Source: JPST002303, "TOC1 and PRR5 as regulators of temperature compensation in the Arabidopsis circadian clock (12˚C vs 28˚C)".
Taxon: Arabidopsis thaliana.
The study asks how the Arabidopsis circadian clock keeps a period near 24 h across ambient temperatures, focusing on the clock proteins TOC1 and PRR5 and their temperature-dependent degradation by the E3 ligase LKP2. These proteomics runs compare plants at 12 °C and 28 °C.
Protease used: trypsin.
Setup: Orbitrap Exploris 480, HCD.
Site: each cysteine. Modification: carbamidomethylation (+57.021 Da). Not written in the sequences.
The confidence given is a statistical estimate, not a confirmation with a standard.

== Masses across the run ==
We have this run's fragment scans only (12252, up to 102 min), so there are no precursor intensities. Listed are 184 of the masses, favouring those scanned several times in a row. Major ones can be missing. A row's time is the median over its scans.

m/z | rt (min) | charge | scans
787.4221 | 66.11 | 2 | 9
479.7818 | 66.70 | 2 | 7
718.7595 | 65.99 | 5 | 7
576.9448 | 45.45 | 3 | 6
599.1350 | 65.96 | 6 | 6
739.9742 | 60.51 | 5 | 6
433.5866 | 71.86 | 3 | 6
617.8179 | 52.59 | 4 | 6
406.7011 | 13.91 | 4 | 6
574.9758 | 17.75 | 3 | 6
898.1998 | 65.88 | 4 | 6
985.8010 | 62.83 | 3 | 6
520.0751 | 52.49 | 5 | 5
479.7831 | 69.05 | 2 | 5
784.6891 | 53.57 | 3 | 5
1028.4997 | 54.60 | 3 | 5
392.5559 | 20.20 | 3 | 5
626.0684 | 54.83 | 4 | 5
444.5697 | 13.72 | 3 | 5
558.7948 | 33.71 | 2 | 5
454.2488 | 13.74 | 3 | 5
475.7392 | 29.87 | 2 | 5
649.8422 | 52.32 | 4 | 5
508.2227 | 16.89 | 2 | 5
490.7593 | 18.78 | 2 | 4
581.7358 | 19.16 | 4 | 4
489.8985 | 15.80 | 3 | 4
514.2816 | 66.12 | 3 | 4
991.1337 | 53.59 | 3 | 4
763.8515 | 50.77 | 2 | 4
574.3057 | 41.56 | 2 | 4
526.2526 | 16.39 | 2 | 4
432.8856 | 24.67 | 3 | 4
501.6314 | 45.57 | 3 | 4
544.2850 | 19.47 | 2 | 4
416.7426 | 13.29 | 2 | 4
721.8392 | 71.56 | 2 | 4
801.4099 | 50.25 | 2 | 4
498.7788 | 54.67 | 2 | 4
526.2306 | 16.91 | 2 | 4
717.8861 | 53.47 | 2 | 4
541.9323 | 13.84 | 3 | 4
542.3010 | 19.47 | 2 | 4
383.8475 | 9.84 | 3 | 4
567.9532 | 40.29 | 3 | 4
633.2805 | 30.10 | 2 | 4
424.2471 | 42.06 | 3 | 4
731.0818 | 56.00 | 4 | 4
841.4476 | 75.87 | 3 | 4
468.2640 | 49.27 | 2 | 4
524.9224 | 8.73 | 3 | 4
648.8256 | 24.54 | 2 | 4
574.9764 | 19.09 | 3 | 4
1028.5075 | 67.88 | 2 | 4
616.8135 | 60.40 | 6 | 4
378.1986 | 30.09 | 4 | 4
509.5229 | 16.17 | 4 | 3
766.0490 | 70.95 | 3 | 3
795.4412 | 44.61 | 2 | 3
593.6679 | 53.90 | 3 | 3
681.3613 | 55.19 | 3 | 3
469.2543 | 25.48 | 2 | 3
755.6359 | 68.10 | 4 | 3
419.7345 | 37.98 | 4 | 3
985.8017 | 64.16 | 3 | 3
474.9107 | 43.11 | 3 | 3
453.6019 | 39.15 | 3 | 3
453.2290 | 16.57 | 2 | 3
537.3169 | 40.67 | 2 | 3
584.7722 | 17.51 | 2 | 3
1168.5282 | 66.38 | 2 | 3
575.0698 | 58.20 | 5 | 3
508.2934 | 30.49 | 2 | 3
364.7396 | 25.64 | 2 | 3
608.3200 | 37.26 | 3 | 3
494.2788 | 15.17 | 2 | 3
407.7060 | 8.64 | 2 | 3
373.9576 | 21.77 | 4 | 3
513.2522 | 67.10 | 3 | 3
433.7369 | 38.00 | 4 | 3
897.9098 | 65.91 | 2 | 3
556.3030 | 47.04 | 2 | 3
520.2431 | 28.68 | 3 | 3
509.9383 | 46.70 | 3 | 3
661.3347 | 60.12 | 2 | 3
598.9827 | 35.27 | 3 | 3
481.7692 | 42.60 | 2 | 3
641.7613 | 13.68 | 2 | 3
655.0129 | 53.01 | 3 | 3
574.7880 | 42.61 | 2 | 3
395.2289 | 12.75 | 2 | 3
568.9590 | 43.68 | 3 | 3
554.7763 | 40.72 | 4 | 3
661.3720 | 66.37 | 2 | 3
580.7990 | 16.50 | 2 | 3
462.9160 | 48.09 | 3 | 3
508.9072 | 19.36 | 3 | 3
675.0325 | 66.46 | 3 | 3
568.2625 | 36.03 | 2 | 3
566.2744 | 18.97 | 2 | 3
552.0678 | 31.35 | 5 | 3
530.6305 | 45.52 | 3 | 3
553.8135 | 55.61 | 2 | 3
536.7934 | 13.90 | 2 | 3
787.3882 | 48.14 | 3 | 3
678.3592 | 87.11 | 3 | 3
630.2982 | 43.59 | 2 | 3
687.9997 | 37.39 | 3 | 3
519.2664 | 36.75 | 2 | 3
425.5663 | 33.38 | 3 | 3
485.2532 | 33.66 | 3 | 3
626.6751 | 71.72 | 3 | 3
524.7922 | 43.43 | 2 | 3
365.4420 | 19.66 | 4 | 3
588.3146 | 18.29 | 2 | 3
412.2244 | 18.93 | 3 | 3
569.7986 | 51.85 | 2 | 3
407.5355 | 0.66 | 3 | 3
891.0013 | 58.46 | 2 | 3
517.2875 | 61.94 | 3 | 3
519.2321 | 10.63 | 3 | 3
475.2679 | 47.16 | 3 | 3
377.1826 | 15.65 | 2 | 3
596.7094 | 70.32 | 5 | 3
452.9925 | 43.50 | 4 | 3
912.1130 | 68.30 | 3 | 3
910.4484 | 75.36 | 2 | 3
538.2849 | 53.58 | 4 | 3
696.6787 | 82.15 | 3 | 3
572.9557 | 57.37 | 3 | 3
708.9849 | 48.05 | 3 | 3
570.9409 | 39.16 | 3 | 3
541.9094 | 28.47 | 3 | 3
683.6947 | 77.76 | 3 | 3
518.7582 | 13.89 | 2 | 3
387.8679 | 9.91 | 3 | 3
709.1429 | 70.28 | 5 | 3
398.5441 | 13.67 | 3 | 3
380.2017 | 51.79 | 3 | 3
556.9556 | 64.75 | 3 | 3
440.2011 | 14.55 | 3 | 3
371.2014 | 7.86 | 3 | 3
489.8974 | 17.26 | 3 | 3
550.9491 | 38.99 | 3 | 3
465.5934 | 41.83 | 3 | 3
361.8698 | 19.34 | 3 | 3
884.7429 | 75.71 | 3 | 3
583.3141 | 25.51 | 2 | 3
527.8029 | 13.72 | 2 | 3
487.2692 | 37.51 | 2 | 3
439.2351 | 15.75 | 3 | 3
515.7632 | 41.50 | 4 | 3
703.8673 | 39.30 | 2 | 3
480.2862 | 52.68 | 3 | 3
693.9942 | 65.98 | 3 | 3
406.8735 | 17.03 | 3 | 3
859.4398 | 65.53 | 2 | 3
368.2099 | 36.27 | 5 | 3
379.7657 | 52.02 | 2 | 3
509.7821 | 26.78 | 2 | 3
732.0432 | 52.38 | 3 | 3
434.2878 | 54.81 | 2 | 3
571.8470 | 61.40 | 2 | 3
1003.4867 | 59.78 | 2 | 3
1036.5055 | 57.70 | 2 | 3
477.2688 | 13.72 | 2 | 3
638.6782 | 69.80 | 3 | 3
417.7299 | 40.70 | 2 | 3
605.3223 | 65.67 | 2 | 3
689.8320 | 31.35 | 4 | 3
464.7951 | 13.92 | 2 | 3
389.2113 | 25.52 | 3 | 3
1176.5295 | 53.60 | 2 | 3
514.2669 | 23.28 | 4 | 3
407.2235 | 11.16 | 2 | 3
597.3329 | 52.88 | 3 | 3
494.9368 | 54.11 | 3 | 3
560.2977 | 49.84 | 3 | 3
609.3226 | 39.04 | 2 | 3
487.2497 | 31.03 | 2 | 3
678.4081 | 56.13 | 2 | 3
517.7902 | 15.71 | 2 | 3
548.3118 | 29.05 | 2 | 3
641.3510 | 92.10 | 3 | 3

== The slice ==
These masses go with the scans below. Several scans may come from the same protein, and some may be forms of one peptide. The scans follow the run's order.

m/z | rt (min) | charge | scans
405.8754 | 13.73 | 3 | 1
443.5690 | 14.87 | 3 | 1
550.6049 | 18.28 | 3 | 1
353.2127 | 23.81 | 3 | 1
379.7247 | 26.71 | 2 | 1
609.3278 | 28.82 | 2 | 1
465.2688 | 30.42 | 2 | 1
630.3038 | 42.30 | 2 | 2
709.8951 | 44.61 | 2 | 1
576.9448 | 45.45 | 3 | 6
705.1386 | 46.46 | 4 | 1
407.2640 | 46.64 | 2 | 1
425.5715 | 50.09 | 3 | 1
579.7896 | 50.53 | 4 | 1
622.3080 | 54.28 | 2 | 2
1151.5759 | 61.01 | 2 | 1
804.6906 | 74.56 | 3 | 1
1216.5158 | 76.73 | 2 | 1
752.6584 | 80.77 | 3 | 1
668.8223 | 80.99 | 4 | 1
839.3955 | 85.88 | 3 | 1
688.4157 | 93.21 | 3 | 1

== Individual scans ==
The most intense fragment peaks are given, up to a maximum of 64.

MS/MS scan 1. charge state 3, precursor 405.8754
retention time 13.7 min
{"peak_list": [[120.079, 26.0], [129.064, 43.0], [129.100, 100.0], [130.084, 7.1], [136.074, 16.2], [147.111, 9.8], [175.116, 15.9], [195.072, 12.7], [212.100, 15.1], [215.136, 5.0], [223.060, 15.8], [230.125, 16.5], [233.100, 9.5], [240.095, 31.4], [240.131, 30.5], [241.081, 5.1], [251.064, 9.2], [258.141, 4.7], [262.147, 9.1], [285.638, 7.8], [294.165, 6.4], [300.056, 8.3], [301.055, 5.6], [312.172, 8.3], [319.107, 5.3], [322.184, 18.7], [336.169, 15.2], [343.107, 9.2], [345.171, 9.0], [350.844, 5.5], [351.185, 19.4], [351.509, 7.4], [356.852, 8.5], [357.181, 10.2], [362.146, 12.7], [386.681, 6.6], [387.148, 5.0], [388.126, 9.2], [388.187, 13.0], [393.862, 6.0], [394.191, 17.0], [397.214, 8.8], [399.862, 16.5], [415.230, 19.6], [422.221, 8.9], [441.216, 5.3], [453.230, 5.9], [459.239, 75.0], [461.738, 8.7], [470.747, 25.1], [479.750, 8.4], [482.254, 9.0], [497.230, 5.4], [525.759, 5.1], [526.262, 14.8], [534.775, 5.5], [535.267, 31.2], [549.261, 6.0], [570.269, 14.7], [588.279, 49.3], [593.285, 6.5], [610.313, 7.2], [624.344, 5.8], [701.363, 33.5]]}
ID: EQEKLEHRF
Confidence: 0.99
Other contenders: none found
Protein: Cytochrome b-c1 complex subunit 8-1, mitochondrial (UCRQ-1, Q9SG91) (or a close relative)
What each peak is: 322.18 y2, 459.24 y3, 230.13 y3^2+, 588.28 y4, 701.36 y5, 351.19 y5^2+, 415.23 y6^2+, 479.75 y7^2+, 387.15 b3, 525.76 b8^2+, 570.27 y4-18, 285.64 y4-18^2+, 470.75 y7-18^2+, 534.78 y8-18^2+, 535.27 y8-17^2+, 240.10 b2-18, 241.08 b2-17, 497.23 b4-18, 610.31 b5-18, 399.86 prec-18^3+, 240.13 int(EK-18), 258.14 int(EK), 294.17 int(HR), 120.08 imm. F

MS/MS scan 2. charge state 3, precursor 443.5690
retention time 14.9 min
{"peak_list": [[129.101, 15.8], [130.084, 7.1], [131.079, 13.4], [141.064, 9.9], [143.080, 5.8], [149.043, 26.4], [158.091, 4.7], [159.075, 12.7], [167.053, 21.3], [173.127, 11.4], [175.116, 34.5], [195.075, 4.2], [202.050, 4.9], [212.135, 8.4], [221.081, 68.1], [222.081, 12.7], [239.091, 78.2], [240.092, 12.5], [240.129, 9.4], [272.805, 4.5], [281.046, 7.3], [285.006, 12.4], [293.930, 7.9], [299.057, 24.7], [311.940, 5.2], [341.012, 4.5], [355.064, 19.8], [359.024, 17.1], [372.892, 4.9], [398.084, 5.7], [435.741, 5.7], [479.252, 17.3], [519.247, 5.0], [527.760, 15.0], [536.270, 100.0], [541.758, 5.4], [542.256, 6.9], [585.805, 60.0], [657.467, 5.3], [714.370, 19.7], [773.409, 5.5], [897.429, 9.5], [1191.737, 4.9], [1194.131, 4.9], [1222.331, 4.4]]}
ID: GTVNSRPEVVDR
Confidence: 0.90
Other contenders: none found
Protein: Casein kinase II subunit beta-1 (CKB1, P40228)
What each peak is: 175.12 y1, 714.37 y6, 435.74 y7^2+, 479.25 y8^2+, 536.27 y9^2+, 585.81 y10^2+, 159.08 b2, 158.09 y1-17, 527.76 y9-17^2+, 141.06 b2-18, 240.13 b3-18, 131.08 a2

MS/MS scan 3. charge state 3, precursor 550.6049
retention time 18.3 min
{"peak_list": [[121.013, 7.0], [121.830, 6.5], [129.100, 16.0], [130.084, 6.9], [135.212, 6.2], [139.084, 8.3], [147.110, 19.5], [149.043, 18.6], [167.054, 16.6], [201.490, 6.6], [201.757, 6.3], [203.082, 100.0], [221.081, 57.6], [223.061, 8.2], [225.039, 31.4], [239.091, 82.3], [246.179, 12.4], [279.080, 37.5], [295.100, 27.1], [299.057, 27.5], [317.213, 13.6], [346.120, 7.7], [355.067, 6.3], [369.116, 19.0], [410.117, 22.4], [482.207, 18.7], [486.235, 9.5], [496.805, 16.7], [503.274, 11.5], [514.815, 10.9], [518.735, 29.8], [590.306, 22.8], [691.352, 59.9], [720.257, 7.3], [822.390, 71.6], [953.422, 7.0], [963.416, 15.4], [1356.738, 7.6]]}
ID: none found

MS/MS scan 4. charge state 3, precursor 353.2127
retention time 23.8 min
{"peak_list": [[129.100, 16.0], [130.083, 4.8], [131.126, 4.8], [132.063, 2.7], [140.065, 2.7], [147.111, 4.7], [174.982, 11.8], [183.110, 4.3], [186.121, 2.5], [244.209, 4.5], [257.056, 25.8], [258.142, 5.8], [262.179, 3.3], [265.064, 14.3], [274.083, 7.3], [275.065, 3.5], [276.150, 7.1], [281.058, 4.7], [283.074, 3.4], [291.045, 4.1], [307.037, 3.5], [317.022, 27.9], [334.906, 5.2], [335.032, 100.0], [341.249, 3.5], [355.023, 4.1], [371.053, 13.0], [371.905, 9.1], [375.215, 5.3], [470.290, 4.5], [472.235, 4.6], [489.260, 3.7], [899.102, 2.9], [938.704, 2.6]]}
ID: KVLEVNVEK
Confidence: 0.90
Other contenders: none found
Protein: Chaperone protein dnaJ 2 (ATJ2, P42825) (or a close relative)
What each peak is: 147.11 y1, 276.15 y2, 375.22 y3, 489.26 y4, 341.25 b3, 470.29 b4, 129.10 y1-18, 130.08 y1-17, 258.14 y2-18, 472.24 y4-17

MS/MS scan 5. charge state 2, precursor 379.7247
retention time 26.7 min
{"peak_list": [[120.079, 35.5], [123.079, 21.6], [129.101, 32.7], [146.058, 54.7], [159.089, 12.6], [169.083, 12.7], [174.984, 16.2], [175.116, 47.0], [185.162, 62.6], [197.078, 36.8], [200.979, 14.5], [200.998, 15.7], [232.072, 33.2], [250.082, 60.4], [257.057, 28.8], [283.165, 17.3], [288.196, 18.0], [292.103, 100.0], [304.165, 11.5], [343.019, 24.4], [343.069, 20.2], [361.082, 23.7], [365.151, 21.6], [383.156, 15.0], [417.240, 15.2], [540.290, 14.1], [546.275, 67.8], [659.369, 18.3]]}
ID: unidentified

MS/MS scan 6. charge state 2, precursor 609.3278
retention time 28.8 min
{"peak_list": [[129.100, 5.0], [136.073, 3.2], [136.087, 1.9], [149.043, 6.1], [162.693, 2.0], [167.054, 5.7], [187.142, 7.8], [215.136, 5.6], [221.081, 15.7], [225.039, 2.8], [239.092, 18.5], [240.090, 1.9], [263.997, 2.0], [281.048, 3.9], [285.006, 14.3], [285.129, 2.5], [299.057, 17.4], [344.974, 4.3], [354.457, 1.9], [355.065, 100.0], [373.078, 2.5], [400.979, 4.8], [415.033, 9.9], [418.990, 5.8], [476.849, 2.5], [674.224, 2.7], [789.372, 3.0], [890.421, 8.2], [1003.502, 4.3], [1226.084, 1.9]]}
ID: TIITSGADGQVR
Confidence: 0.90
Other contenders: none found
Protein: Transducin/WD40 repeat-like superfamily protein (At3g45620, F4J6P6)
What each peak is: 789.37 y8, 890.42 y9, 1003.50 y10, 215.14 b2, 187.14 a2

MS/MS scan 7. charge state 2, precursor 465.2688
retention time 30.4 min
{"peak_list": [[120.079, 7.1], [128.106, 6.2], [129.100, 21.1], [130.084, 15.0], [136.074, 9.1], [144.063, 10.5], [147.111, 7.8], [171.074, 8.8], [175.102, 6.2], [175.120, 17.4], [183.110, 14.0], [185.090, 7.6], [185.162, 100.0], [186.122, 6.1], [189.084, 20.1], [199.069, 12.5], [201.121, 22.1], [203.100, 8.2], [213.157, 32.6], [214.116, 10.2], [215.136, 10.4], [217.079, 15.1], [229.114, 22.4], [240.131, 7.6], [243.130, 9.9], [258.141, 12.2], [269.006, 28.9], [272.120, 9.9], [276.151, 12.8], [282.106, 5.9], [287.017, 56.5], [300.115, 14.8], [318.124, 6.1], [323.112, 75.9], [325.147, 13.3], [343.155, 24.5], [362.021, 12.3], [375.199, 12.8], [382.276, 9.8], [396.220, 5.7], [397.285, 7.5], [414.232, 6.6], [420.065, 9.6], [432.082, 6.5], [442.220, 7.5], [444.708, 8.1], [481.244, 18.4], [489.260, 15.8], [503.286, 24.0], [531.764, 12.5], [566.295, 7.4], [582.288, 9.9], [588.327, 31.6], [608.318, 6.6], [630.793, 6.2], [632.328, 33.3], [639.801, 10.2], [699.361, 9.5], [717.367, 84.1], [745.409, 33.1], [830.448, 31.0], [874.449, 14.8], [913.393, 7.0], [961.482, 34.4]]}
Relative to scan 4, the neutral mass is about 128.09 Da lighter. Shared peaks include scan 4's y1, y2 and y4. Moved by the same mass: scan 4's b3 to 213.16 (b2 here).
ID: VLEVNVEK
Confidence: 0.99
Other contenders: none found
Protein: Chaperone protein dnaJ 2 (ATJ2, P42825) (or a close relative)
What each peak is: 147.11 y1, 276.15 y2, 489.26 y4, 588.33 y5, 717.37 y6, 830.45 y7, 213.16 b2, 129.10 y1-18, 130.08 y1-17, 258.14 y2-18, 699.36 y6-18, 185.16 a2, 325.15 int(EVN-18), 343.16 int(EVN), 442.22 int(EVNV)

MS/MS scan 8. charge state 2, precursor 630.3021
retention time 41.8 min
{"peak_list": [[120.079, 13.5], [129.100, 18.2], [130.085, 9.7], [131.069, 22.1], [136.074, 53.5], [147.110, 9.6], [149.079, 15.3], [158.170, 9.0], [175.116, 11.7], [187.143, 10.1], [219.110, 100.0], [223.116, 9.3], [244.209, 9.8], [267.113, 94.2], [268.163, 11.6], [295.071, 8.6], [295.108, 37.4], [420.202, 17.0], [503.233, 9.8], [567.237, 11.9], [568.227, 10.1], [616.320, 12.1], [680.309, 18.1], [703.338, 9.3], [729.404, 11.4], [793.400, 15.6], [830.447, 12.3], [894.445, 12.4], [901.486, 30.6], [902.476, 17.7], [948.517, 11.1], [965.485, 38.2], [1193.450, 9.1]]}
ID: YMATIIM[Oxidation]DSAK
Confidence: 0.99
Other contenders: none found
Protein: WD repeat-containing protein LWD1 (LWD1, Q9LPV9)
What each peak is: 147.11 y1, 420.20 y4, 567.24 y5, 793.40 y7, 894.45 y8, 965.49 y9, 295.11 b2, 129.10 y1-18, 130.09 y1-17, 616.32 y6-64, 729.40 y7-64, 830.45 y8-64, 901.49 y9-64, 267.11 a2, 136.07 imm. Y

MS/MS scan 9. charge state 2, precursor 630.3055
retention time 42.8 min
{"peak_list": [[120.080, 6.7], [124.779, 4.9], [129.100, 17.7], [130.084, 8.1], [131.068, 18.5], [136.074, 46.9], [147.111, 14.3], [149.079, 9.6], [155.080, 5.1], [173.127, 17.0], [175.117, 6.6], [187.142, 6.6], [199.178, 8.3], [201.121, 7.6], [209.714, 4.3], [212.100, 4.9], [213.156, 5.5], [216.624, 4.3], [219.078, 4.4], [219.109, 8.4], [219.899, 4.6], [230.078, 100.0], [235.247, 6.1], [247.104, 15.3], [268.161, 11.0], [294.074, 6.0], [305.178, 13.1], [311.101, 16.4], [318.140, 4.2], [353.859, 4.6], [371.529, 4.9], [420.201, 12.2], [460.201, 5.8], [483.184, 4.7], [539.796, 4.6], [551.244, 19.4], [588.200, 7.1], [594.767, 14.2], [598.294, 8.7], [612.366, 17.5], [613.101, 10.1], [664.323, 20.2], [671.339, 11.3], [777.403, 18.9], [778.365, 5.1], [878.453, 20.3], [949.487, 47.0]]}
ID: YM[Oxidation]ATIIMDSAK
Confidence: 0.99
Other contenders: none found
Protein: WD repeat-containing protein LWD1 (LWD1, Q9LPV9)
What each peak is: 147.11 y1, 305.18 y3, 420.20 y4, 551.24 y5, 664.32 y6, 777.40 y7, 878.45 y8, 949.49 y9, 311.10 b2, 483.18 b4, 129.10 y1-18, 130.08 y1-17, 201.12 y2-17, 247.10 b2-64, 318.14 b3-64, 598.29 prec-64^2+, 136.07 imm. Y

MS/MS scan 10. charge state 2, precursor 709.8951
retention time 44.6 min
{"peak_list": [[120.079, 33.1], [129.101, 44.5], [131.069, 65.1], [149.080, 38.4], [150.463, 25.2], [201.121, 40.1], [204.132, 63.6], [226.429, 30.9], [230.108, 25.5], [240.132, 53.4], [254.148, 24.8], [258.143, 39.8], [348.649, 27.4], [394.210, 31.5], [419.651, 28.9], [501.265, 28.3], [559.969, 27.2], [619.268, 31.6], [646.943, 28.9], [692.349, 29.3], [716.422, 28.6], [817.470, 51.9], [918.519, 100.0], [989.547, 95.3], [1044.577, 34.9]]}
ID: GTVTAATTTANLIGK
Confidence: 0.90
Other contenders: none found
Protein: Casein kinase II subunit beta-1 (CKB1, P40228)
What each peak is: 204.13 y2, 716.42 y7, 817.47 y8, 918.52 y9, 989.55 y10, 258.14 b3, 501.27 b6, 129.10 y1-18, 240.13 b3-18, 201.12 int(TV)

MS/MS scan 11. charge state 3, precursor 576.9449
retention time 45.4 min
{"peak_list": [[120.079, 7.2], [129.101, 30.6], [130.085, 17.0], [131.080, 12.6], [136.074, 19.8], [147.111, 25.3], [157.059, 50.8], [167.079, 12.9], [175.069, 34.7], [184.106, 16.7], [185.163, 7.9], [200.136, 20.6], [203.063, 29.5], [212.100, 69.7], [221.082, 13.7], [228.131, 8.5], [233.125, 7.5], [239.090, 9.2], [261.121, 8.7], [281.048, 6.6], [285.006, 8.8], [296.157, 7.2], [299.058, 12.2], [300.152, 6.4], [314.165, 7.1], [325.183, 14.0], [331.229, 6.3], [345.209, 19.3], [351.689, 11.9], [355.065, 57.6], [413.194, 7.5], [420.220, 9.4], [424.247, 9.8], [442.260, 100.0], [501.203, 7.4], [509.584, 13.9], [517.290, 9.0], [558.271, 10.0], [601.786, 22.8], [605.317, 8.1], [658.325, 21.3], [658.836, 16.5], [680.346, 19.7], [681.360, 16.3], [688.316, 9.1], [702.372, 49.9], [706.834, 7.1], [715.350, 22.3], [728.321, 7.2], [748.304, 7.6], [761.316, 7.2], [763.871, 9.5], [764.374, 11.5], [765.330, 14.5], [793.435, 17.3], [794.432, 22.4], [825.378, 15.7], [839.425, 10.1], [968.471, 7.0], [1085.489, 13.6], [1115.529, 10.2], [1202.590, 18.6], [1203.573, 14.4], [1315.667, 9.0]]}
ID: SDPNLSFEHPYPPTK
Confidence: 0.99
Other contenders: none found
Protein: WD repeat-containing protein LWD1 (LWD1, Q9LPV9)
What each peak is: 147.11 y1, 345.21 y3, 442.26 y4, 605.32 y5, 702.37 y6, 351.69 y6^2+, 839.43 y7, 420.22 y7^2+, 968.47 y8, 1115.53 y9, 558.27 y9^2+, 601.79 y10^2+, 658.33 y11^2+, 715.35 y12^2+, 763.87 y13^2+, 509.58 y13^3+, 203.06 b2, 129.10 y1-18, 130.09 y1-17, 424.25 y4-18, 706.83 y12-17^2+, 175.07 a2, 184.11 int(PN-28), 200.14 int(NL-28), 212.10 int(PN), 228.13 int(NL), 233.13 int(PY-28), 261.12 int(PY), 296.16 int(PPT), 325.18 int(PNL), 501.20 int(SFEH), 688.32 int(PNLSFE), 120.08 imm. F, 136.07 imm. Y, 764.37 y13^2+ iso1
Apparently also in the isolation window: EKYETNPALYGELAK, 3+, precursor 575.96. Ions: 331.23 y3, 517.29 y5, 765.33 b6, 793.44 y7

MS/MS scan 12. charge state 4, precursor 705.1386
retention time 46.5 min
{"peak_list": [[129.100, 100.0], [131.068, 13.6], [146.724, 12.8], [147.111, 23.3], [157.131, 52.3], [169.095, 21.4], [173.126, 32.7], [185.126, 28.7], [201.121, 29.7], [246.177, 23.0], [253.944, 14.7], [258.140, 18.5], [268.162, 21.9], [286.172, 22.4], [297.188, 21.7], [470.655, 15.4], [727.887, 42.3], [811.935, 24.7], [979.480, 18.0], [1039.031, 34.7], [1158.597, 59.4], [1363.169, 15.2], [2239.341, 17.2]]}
ID: ALTVVEKPVEEPAPAKPASASLDRDVK
Confidence: 0.90
Other contenders: none found
Protein: Uncharacterized protein At3g61260 (At3g61260, Q9M2D8)
What each peak is: 147.11 y1, 246.18 y2, 1158.60 y11, 727.89 y14^2+, 811.94 y16^2+, 1039.03 y20^2+, 185.13 b2, 286.17 b3, 129.10 y1-18, 268.16 b3-18, 157.13 a2, 169.10 int(PA), 173.13 int(TV-28), 201.12 int(TV), 258.14 int(EK), 297.19 int(PAK)

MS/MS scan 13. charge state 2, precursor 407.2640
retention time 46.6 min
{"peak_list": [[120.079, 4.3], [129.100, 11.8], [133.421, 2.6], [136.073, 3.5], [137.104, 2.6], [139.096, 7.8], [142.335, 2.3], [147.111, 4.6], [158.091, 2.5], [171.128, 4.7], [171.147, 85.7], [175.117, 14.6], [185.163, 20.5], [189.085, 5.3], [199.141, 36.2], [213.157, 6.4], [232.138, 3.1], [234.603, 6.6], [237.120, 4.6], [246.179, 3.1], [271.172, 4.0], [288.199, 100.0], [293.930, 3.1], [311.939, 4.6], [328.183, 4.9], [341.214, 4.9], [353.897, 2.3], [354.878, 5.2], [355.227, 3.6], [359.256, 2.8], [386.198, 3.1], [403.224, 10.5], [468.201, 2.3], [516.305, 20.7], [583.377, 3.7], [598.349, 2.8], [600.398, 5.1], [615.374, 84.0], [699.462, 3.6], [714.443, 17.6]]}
ID: VVVLDIR
Confidence: 0.99
Other contenders: none found
Protein: WD repeat-containing protein LWD1 (LWD1, Q9LPV9) (or a close relative)
What each peak is: 175.12 y1, 288.20 y2, 403.22 y3, 516.31 y4, 615.37 y5, 714.44 y6, 199.14 b2, 158.09 y1-17, 271.17 y2-17, 386.20 y3-17, 598.35 y5-17, 171.15 a2, 185.16 int(VL-28), 213.16 int(VL), 328.18 int(VLD)

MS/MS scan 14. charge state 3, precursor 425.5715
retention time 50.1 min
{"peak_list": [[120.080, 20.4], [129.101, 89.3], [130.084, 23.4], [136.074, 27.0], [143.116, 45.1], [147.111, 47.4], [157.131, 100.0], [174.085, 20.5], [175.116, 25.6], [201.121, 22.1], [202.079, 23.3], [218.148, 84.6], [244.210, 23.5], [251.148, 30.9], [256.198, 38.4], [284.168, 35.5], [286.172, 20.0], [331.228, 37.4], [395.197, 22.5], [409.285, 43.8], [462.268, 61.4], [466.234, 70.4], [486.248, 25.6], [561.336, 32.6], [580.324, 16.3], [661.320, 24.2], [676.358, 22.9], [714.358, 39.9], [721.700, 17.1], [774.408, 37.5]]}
ID: LKEDLDVMLAK
Confidence: 0.99
Other contenders: none found
Protein: Excitatory amino acid transporter (At4g20150, Q94AL6)
What each peak is: 147.11 y1, 218.15 y2, 331.23 y3, 462.27 y4, 561.34 y5, 676.36 y6, 486.25 b4, 714.36 b6, 129.10 y1-18, 130.08 y1-17, 201.12 y2-17

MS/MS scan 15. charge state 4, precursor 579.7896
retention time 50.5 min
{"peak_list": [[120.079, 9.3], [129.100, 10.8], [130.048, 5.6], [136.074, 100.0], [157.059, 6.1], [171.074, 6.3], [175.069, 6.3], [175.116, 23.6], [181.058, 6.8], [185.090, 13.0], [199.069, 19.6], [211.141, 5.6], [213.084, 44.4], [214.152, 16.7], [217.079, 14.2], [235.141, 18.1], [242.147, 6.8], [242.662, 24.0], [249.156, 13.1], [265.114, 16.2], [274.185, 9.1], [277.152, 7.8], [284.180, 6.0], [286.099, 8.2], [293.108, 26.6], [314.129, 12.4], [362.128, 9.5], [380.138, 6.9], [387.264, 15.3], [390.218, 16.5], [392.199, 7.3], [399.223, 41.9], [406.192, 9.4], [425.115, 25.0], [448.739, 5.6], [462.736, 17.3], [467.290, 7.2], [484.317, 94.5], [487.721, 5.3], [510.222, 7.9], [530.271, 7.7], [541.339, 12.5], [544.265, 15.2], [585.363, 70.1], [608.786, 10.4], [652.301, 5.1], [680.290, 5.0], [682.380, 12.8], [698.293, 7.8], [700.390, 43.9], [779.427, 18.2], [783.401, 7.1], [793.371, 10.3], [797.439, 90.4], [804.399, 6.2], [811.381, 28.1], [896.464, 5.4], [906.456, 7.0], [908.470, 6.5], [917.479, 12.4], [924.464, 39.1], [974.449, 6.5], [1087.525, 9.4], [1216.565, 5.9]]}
ID: DKEHSTIIYESSEPDTPLVR
Confidence: 0.99
Other contenders: none found
Protein: WD repeat-containing protein LWD1 (LWD1, Q9LPV9)
What each peak is: 175.12 y1, 274.19 y2, 387.26 y3, 484.32 y4, 242.66 y4^2+, 585.36 y5, 700.39 y6, 797.44 y7, 399.22 y7^2+, 510.22 b4, 698.29 b6, 811.38 b7, 924.46 b8, 462.74 b8^2+, 1087.53 b9, 544.27 b9^2+, 1216.57 b10, 608.79 b10^2+, 406.19 b10^3+, 652.30 b11^2+, 467.29 y4-17, 284.18 y5-18^2+, 682.38 y6-18, 779.43 y7-18, 390.22 y7-18^2+, 908.47 y8-18, 680.29 b6-18, 793.37 b7-18, 906.46 b8-18, 896.46 a8, 157.06 int(SS-18), 175.07 int(SS), 185.09 int(PD-28), 199.07 int(ES-18), 211.14 int(PL), 213.08 int(PD), 217.08 int(ES), 249.16 int(IY-28), 265.11 int(YE-28), 277.15 int(IY), 293.11 int(YE), 314.13 int(SEP), 362.13 int(YES-18), 380.14 int(YES), 136.07 imm. Y

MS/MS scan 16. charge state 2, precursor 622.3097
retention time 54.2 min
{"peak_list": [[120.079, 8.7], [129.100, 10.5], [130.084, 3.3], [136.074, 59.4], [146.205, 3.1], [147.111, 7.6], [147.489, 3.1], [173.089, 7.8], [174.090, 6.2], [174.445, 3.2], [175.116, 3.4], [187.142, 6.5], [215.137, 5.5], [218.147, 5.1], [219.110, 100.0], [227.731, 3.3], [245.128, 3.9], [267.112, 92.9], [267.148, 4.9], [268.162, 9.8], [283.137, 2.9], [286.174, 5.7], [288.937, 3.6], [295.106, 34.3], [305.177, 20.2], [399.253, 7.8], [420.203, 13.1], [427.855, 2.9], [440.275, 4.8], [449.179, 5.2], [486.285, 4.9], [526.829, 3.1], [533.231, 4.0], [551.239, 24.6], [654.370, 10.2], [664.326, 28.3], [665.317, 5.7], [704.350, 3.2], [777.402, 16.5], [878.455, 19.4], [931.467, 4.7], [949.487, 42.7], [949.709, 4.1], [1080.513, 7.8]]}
Relative to scan 8, the neutral mass is about 15.98 Da lighter. Recurring here: scan 8's b2, y1 and y4. Moved by the same mass: scan 8's y5 to 551.24, y7 to 777.40, y8 to 878.46, y9 to 949.49.
ID: YMATIIMDSAK
Confidence: 0.99
Other contenders: none found
Protein: WD repeat-containing protein LWD1 (LWD1, Q9LPV9)
What each peak is: 147.11 y1, 218.15 y2, 305.18 y3, 420.20 y4, 551.24 y5, 664.33 y6, 777.40 y7, 878.46 y8, 949.49 y9, 1080.51 y10, 295.11 b2, 129.10 y1-18, 130.08 y1-17, 533.23 y5-18, 931.47 y9-18, 449.18 b4-18, 267.11 a2, 173.09 int(AT), 187.14 int(TI-28), 215.14 int(TI), 245.13 int(IM), 268.16 int(ATI-18), 286.17 int(ATI), 399.25 int(ATII), 136.07 imm. Y

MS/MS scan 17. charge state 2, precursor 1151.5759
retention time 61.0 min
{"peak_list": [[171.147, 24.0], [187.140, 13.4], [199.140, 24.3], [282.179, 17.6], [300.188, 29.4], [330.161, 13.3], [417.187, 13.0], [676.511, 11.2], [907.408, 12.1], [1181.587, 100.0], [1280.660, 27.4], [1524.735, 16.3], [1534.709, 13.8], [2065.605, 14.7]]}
ID: VVTIDSYEDVPTYSEESLKK
Confidence: 0.90
Other contenders: none found
Protein: Cysteine proteinase RD21A (RD21A, P43297)
What each peak is: 1181.59 y10, 1280.66 y11, 1524.74 y13, 199.14 b2, 300.19 b3, 282.18 b3-18, 171.15 a2, 330.16 int(TID)

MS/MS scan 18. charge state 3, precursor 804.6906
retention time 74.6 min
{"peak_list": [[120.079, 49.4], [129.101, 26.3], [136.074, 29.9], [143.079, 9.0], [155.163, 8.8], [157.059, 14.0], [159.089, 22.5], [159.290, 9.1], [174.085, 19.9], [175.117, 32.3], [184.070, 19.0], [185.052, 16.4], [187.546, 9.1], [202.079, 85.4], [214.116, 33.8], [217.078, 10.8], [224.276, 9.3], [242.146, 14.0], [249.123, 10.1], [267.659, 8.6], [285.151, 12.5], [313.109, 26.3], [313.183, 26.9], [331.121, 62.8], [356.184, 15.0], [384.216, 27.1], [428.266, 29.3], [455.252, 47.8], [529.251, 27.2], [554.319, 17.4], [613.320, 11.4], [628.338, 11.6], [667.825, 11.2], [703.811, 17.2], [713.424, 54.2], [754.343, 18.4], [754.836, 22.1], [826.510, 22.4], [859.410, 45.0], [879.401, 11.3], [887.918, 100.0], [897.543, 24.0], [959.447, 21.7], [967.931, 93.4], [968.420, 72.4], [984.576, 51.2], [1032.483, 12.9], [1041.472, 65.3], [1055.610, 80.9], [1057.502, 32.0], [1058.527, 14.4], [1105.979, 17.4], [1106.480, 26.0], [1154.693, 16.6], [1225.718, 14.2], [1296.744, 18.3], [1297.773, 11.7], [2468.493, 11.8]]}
ID: NSEFCGPLTSFDWNEAEPRR
Confidence: 0.90
Other contenders: none found
Protein: WD repeat-containing protein LWD1 (LWD1, Q9LPV9)
What each peak is: 175.12 y1, 428.27 y3, 628.34 y5, 1057.50 y8, 529.25 y8^2+, 703.81 y11^2+, 754.34 y12^2+, 859.41 y14^2+, 887.92 y15^2+, 967.93 y16^2+, 1041.47 y17^2+, 1105.98 y18^2+, 202.08 b2, 331.12 b3, 879.40 y15-17^2+, 184.07 b2-18, 185.05 b2-17, 313.11 b3-18, 174.09 a2, 217.08 int(SE), 120.08 imm. F, 159.09 imm. W, 1106.48 y18^2+ iso1
Apparently also in the isolation window: AAAVAAVASAIPTVAAVR, 2+, precursor 804.97. Ions: 143.08 b2, 214.12 b3, 313.18 b4, 384.22 b5, 455.25 b6, 554.32 b7, 713.42 y7, 897.54 y9, 984.58 y10, 1055.61 y11, 1225.72 y13, 1296.74 y14

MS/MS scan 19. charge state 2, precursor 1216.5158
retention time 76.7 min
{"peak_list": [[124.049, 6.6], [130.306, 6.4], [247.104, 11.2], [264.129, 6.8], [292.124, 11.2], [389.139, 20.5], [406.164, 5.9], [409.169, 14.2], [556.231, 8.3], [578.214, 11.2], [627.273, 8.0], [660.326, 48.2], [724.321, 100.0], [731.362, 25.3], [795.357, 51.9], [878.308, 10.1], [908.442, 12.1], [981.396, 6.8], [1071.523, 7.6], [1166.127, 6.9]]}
ID: RCM[Oxidation]IFDCQMHEKYEPESR
Confidence: 0.40
Other contenders: RCMIFDCQM[Oxidation]HEKYEPESR, 0.20
Protein: MEDEA (MEDEA, C0KG94), if the peptide is right
What each peak is (top candidate): 908.44 y7, 724.32 b5, 660.33 b5-64

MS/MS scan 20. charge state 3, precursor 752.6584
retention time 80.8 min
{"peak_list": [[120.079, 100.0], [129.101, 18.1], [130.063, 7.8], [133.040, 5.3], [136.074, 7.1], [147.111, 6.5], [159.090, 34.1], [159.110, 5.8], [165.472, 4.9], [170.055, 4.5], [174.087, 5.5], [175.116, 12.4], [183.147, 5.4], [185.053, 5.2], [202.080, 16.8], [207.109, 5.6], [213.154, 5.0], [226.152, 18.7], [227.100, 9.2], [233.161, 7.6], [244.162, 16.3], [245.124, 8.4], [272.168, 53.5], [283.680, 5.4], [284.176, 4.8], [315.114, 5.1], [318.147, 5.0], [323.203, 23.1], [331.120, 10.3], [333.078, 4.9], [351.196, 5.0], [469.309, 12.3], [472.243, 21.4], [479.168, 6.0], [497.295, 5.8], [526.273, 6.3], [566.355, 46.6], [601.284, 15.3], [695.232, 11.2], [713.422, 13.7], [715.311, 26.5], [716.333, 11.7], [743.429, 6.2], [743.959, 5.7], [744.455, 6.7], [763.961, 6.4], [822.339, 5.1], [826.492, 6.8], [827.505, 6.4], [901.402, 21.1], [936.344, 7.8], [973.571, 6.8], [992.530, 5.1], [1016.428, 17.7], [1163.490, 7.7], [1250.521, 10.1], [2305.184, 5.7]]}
Against scan 18, the neutral mass is about 156.10 Da lighter. The peaks in common include scan 18's b2, b3 and y1. Moved by the same mass: that scan's y3 to 272.17 (y2 here), y5 to 472.24 (y4 here), y8 to 901.40 (y7 here).
ID: NSEFCGPLTSFDWNEAEPR
Confidence: 0.99
Other contenders: none found
Protein: WD repeat-containing protein LWD1 (LWD1, Q9LPV9)
What each peak is: 175.12 y1, 272.17 y2, 472.24 y4, 601.28 y5, 901.40 y7, 1016.43 y8, 1163.49 y9, 1250.52 y10, 202.08 b2, 331.12 b3, 695.23 b6, 185.05 b2-17, 174.09 a2, 227.10 int(EP), 120.08 imm. F, 133.04 imm. C(cam), 159.09 imm. W

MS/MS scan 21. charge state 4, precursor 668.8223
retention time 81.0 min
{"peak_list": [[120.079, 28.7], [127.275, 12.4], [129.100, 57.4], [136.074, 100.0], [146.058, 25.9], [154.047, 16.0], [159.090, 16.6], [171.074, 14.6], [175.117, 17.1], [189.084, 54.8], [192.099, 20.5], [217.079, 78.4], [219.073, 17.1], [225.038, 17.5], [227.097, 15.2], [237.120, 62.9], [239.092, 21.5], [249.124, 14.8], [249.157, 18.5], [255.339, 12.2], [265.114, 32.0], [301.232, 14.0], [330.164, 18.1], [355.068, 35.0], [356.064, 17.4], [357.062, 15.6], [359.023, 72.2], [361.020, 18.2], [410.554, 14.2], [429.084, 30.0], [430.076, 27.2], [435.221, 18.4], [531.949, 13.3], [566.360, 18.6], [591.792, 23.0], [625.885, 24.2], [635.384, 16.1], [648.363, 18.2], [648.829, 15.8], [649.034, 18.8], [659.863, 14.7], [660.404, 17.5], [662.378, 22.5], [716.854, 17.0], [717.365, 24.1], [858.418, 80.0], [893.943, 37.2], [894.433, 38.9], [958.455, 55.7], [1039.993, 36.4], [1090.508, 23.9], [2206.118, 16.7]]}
ID: SEIYTYEAPWHIYAMNWSVRR
Confidence: 0.99
Other contenders: none found
Protein: WD repeat-containing protein LWD1 (LWD1, Q9LPV9)
What each peak is: 175.12 y1, 591.79 y9^2+, 716.85 y11^2+, 858.42 y13^2+, 893.94 y14^2+, 958.46 y15^2+, 1039.99 y16^2+, 1090.51 y17^2+, 217.08 b2, 330.16 b3, 189.08 a2, 136.07 imm. Y, 159.09 imm. W

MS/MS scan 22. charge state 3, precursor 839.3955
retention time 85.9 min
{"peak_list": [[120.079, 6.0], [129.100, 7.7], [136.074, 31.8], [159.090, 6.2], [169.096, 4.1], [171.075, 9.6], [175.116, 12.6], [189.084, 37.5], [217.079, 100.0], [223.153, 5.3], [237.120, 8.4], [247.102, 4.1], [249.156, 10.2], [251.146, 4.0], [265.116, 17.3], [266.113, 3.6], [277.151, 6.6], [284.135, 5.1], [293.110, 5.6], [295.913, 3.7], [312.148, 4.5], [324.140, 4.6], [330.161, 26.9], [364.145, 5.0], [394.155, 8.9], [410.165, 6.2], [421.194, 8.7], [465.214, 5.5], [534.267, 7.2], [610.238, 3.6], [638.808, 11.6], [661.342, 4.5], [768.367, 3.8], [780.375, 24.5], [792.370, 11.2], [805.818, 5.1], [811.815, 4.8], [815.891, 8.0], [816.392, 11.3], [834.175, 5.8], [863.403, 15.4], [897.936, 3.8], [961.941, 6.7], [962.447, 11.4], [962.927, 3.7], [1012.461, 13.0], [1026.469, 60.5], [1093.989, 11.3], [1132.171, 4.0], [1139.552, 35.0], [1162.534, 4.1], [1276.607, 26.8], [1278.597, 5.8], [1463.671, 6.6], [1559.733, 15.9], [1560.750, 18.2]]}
Against scan 21, this peptide measures about 156.10 Da lighter. Recurring here: scan 21's b2, b3 and y1. Moved by the same mass, divided by the ion's charge: that scan's y11^2+ to 638.81 (y10^2+ here), y13^2+ to 780.38 (y12^2+ here), y14^2+ to 815.89 (y13^2+ here), y16^2+ to 961.94 (y15^2+ here), y17^2+ to 1012.46 (y16^2+ here).
ID: SEIYTYEAPWHIYAMNWSVR
Confidence: 0.99
Other contenders: none found
Protein: WD repeat-containing protein LWD1 (LWD1, Q9LPV9)
What each peak is: 175.12 y1, 792.37 y6, 863.40 y7, 1026.47 y8, 1139.55 y9, 1276.61 y10, 638.81 y10^2+, 1559.73 y12, 780.38 y12^2+, 815.89 y13^2+, 961.94 y15^2+, 1012.46 y16^2+, 1093.99 y17^2+, 217.08 b2, 330.16 b3, 312.15 b3-18, 189.08 a2, 169.10 int(AP), 223.15 int(HI-28), 237.12 int(YT-28), 247.10 int(YT-18), 249.16 int(IY-28), 251.15 int(HI), 265.12 int(YT), 277.15 int(IY), 284.14 int(PW), 293.11 int(YE), 324.14 int(WH), 364.15 int(YEA), 394.16 int(TYE), 421.19 int(PWH), 768.37 int(PWHIYA), 136.07 imm. Y, 159.09 imm. W, 816.39 y13^2+ iso1, 962.45 y15^2+ iso1

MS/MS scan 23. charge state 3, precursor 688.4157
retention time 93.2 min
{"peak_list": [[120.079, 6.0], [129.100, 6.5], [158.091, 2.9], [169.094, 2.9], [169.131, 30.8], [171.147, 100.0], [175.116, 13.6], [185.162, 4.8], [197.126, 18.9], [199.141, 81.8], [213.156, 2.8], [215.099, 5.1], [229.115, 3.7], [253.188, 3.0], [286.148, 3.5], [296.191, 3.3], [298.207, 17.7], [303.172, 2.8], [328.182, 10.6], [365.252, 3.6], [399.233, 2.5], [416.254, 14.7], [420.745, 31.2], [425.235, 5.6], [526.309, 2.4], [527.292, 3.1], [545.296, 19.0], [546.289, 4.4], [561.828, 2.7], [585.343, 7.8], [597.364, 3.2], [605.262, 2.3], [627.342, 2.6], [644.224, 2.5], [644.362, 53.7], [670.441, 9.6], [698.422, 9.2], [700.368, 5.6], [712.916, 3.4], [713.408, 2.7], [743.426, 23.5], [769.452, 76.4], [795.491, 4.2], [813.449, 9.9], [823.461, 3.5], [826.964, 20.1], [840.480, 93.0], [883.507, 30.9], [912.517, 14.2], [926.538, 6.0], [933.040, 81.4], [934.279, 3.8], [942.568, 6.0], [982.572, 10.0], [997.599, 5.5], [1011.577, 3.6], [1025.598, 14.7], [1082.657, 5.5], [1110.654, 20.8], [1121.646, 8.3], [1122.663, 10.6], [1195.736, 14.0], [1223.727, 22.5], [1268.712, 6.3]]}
ID: VVVLDIRFPALPVVELQR
Confidence: 0.99
Other contenders: none found
Protein: WD repeat-containing protein LWD1 (LWD1, Q9LPV9)
What each peak is: 175.12 y1, 303.17 y2, 416.25 y3, 545.30 y4, 644.36 y5, 743.43 y6, 840.48 y7, 420.75 y7^2+, 1121.65 y10, 1268.71 y11, 712.92 y12^2+, 769.45 y13^2+, 826.96 y14^2+, 883.51 y15^2+, 933.04 y16^2+, 982.57 y17^2+, 199.14 b2, 298.21 b3, 795.49 b7, 942.57 b8, 1110.65 b10, 1223.73 b11, 158.09 y1-17, 286.15 y2-17, 399.23 y3-17, 627.34 y5-17, 823.46 y7-17, 171.15 a2, 1082.66 a10, 1195.74 a11, 169.09 int(PA), 169.13 int(PV-28), 185.16 int(VL-28), 197.13 int(PV), 213.16 int(VL), 229.12 int(LD), 296.19 int(PVV), 328.18 int(VLD), 425.24 int(PVVE), 120.08 imm. F

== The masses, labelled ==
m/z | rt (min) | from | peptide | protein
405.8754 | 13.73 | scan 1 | EQEKLEHRF | UCRQ-1 (or a close relative)
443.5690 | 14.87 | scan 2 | GTVNSRPEVVDR | CKB1
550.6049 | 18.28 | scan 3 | unassigned | -
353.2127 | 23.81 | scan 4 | KVLEVNVEK | ATJ2 (or a close relative)
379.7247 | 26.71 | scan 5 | unassigned | -
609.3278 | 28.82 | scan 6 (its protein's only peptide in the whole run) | TIITSGADGQVR | Transducin/WD40 repeat-like superfamily protein (F4J6P6) (rests on one peptide)
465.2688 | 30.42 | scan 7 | VLEVNVEK | ATJ2 (or a close relative)
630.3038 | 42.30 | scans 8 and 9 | YM[Oxidation]ATIIMDSAK | LWD1
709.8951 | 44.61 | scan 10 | GTVTAATTTANLIGK | CKB1
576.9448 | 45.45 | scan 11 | SDPNLSFEHPYPPTK | LWD1
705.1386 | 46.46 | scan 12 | ALTVVEKPVEEPAPAKPASASLDRDVK | At3g61260
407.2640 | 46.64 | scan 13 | VVVLDIR | LWD1 (or a close relative)
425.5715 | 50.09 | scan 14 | LKEDLDVMLAK | Excitatory amino acid transporter (Q94AL6)
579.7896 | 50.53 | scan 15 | DKEHSTIIYESSEPDTPLVR | LWD1
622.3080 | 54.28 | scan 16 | YMATIIMDSAK | LWD1
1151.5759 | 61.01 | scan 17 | VVTIDSYEDVPTYSEESLKK | RD21A
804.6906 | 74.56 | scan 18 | NSEFCGPLTSFDWNEAEPRR | LWD1
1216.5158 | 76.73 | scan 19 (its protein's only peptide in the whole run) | RCM[Oxidation]IFDCQMHEKYEPESR (only a guess) | MEDEA, if the peptide is right (rests on one peptide)
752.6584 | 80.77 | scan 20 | NSEFCGPLTSFDWNEAEPR | LWD1
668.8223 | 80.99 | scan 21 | SEIYTYEAPWHIYAMNWSVRR | LWD1
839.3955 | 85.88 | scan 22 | SEIYTYEAPWHIYAMNWSVR | LWD1
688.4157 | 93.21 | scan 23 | VVVLDIRFPALPVVELQR | LWD1

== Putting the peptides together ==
- Scans 2 and 10: 2 peptides of Casein kinase II subunit beta-1 (CKB1, P40228). These scans cover residues 6-17 and 41-55 of its 287 residues.
- Scans 4 and 7: 2 peptides of Chaperone protein dnaJ 2 (ATJ2, P42825). These scans cover residues 221-229 of its 419 residues. Each could also come from a close relative.
- Scans 8, 9, 11, 13, 15, 16, 18, 20, 21, 22 and 23: 9 peptides of WD repeat-containing protein LWD1 (LWD1, Q9LPV9). These scans cover residues 19-39, 72-86, 131-150, 208-227 and 237-265 of its 346 residues. 1 of the peptides could also come from a close relative.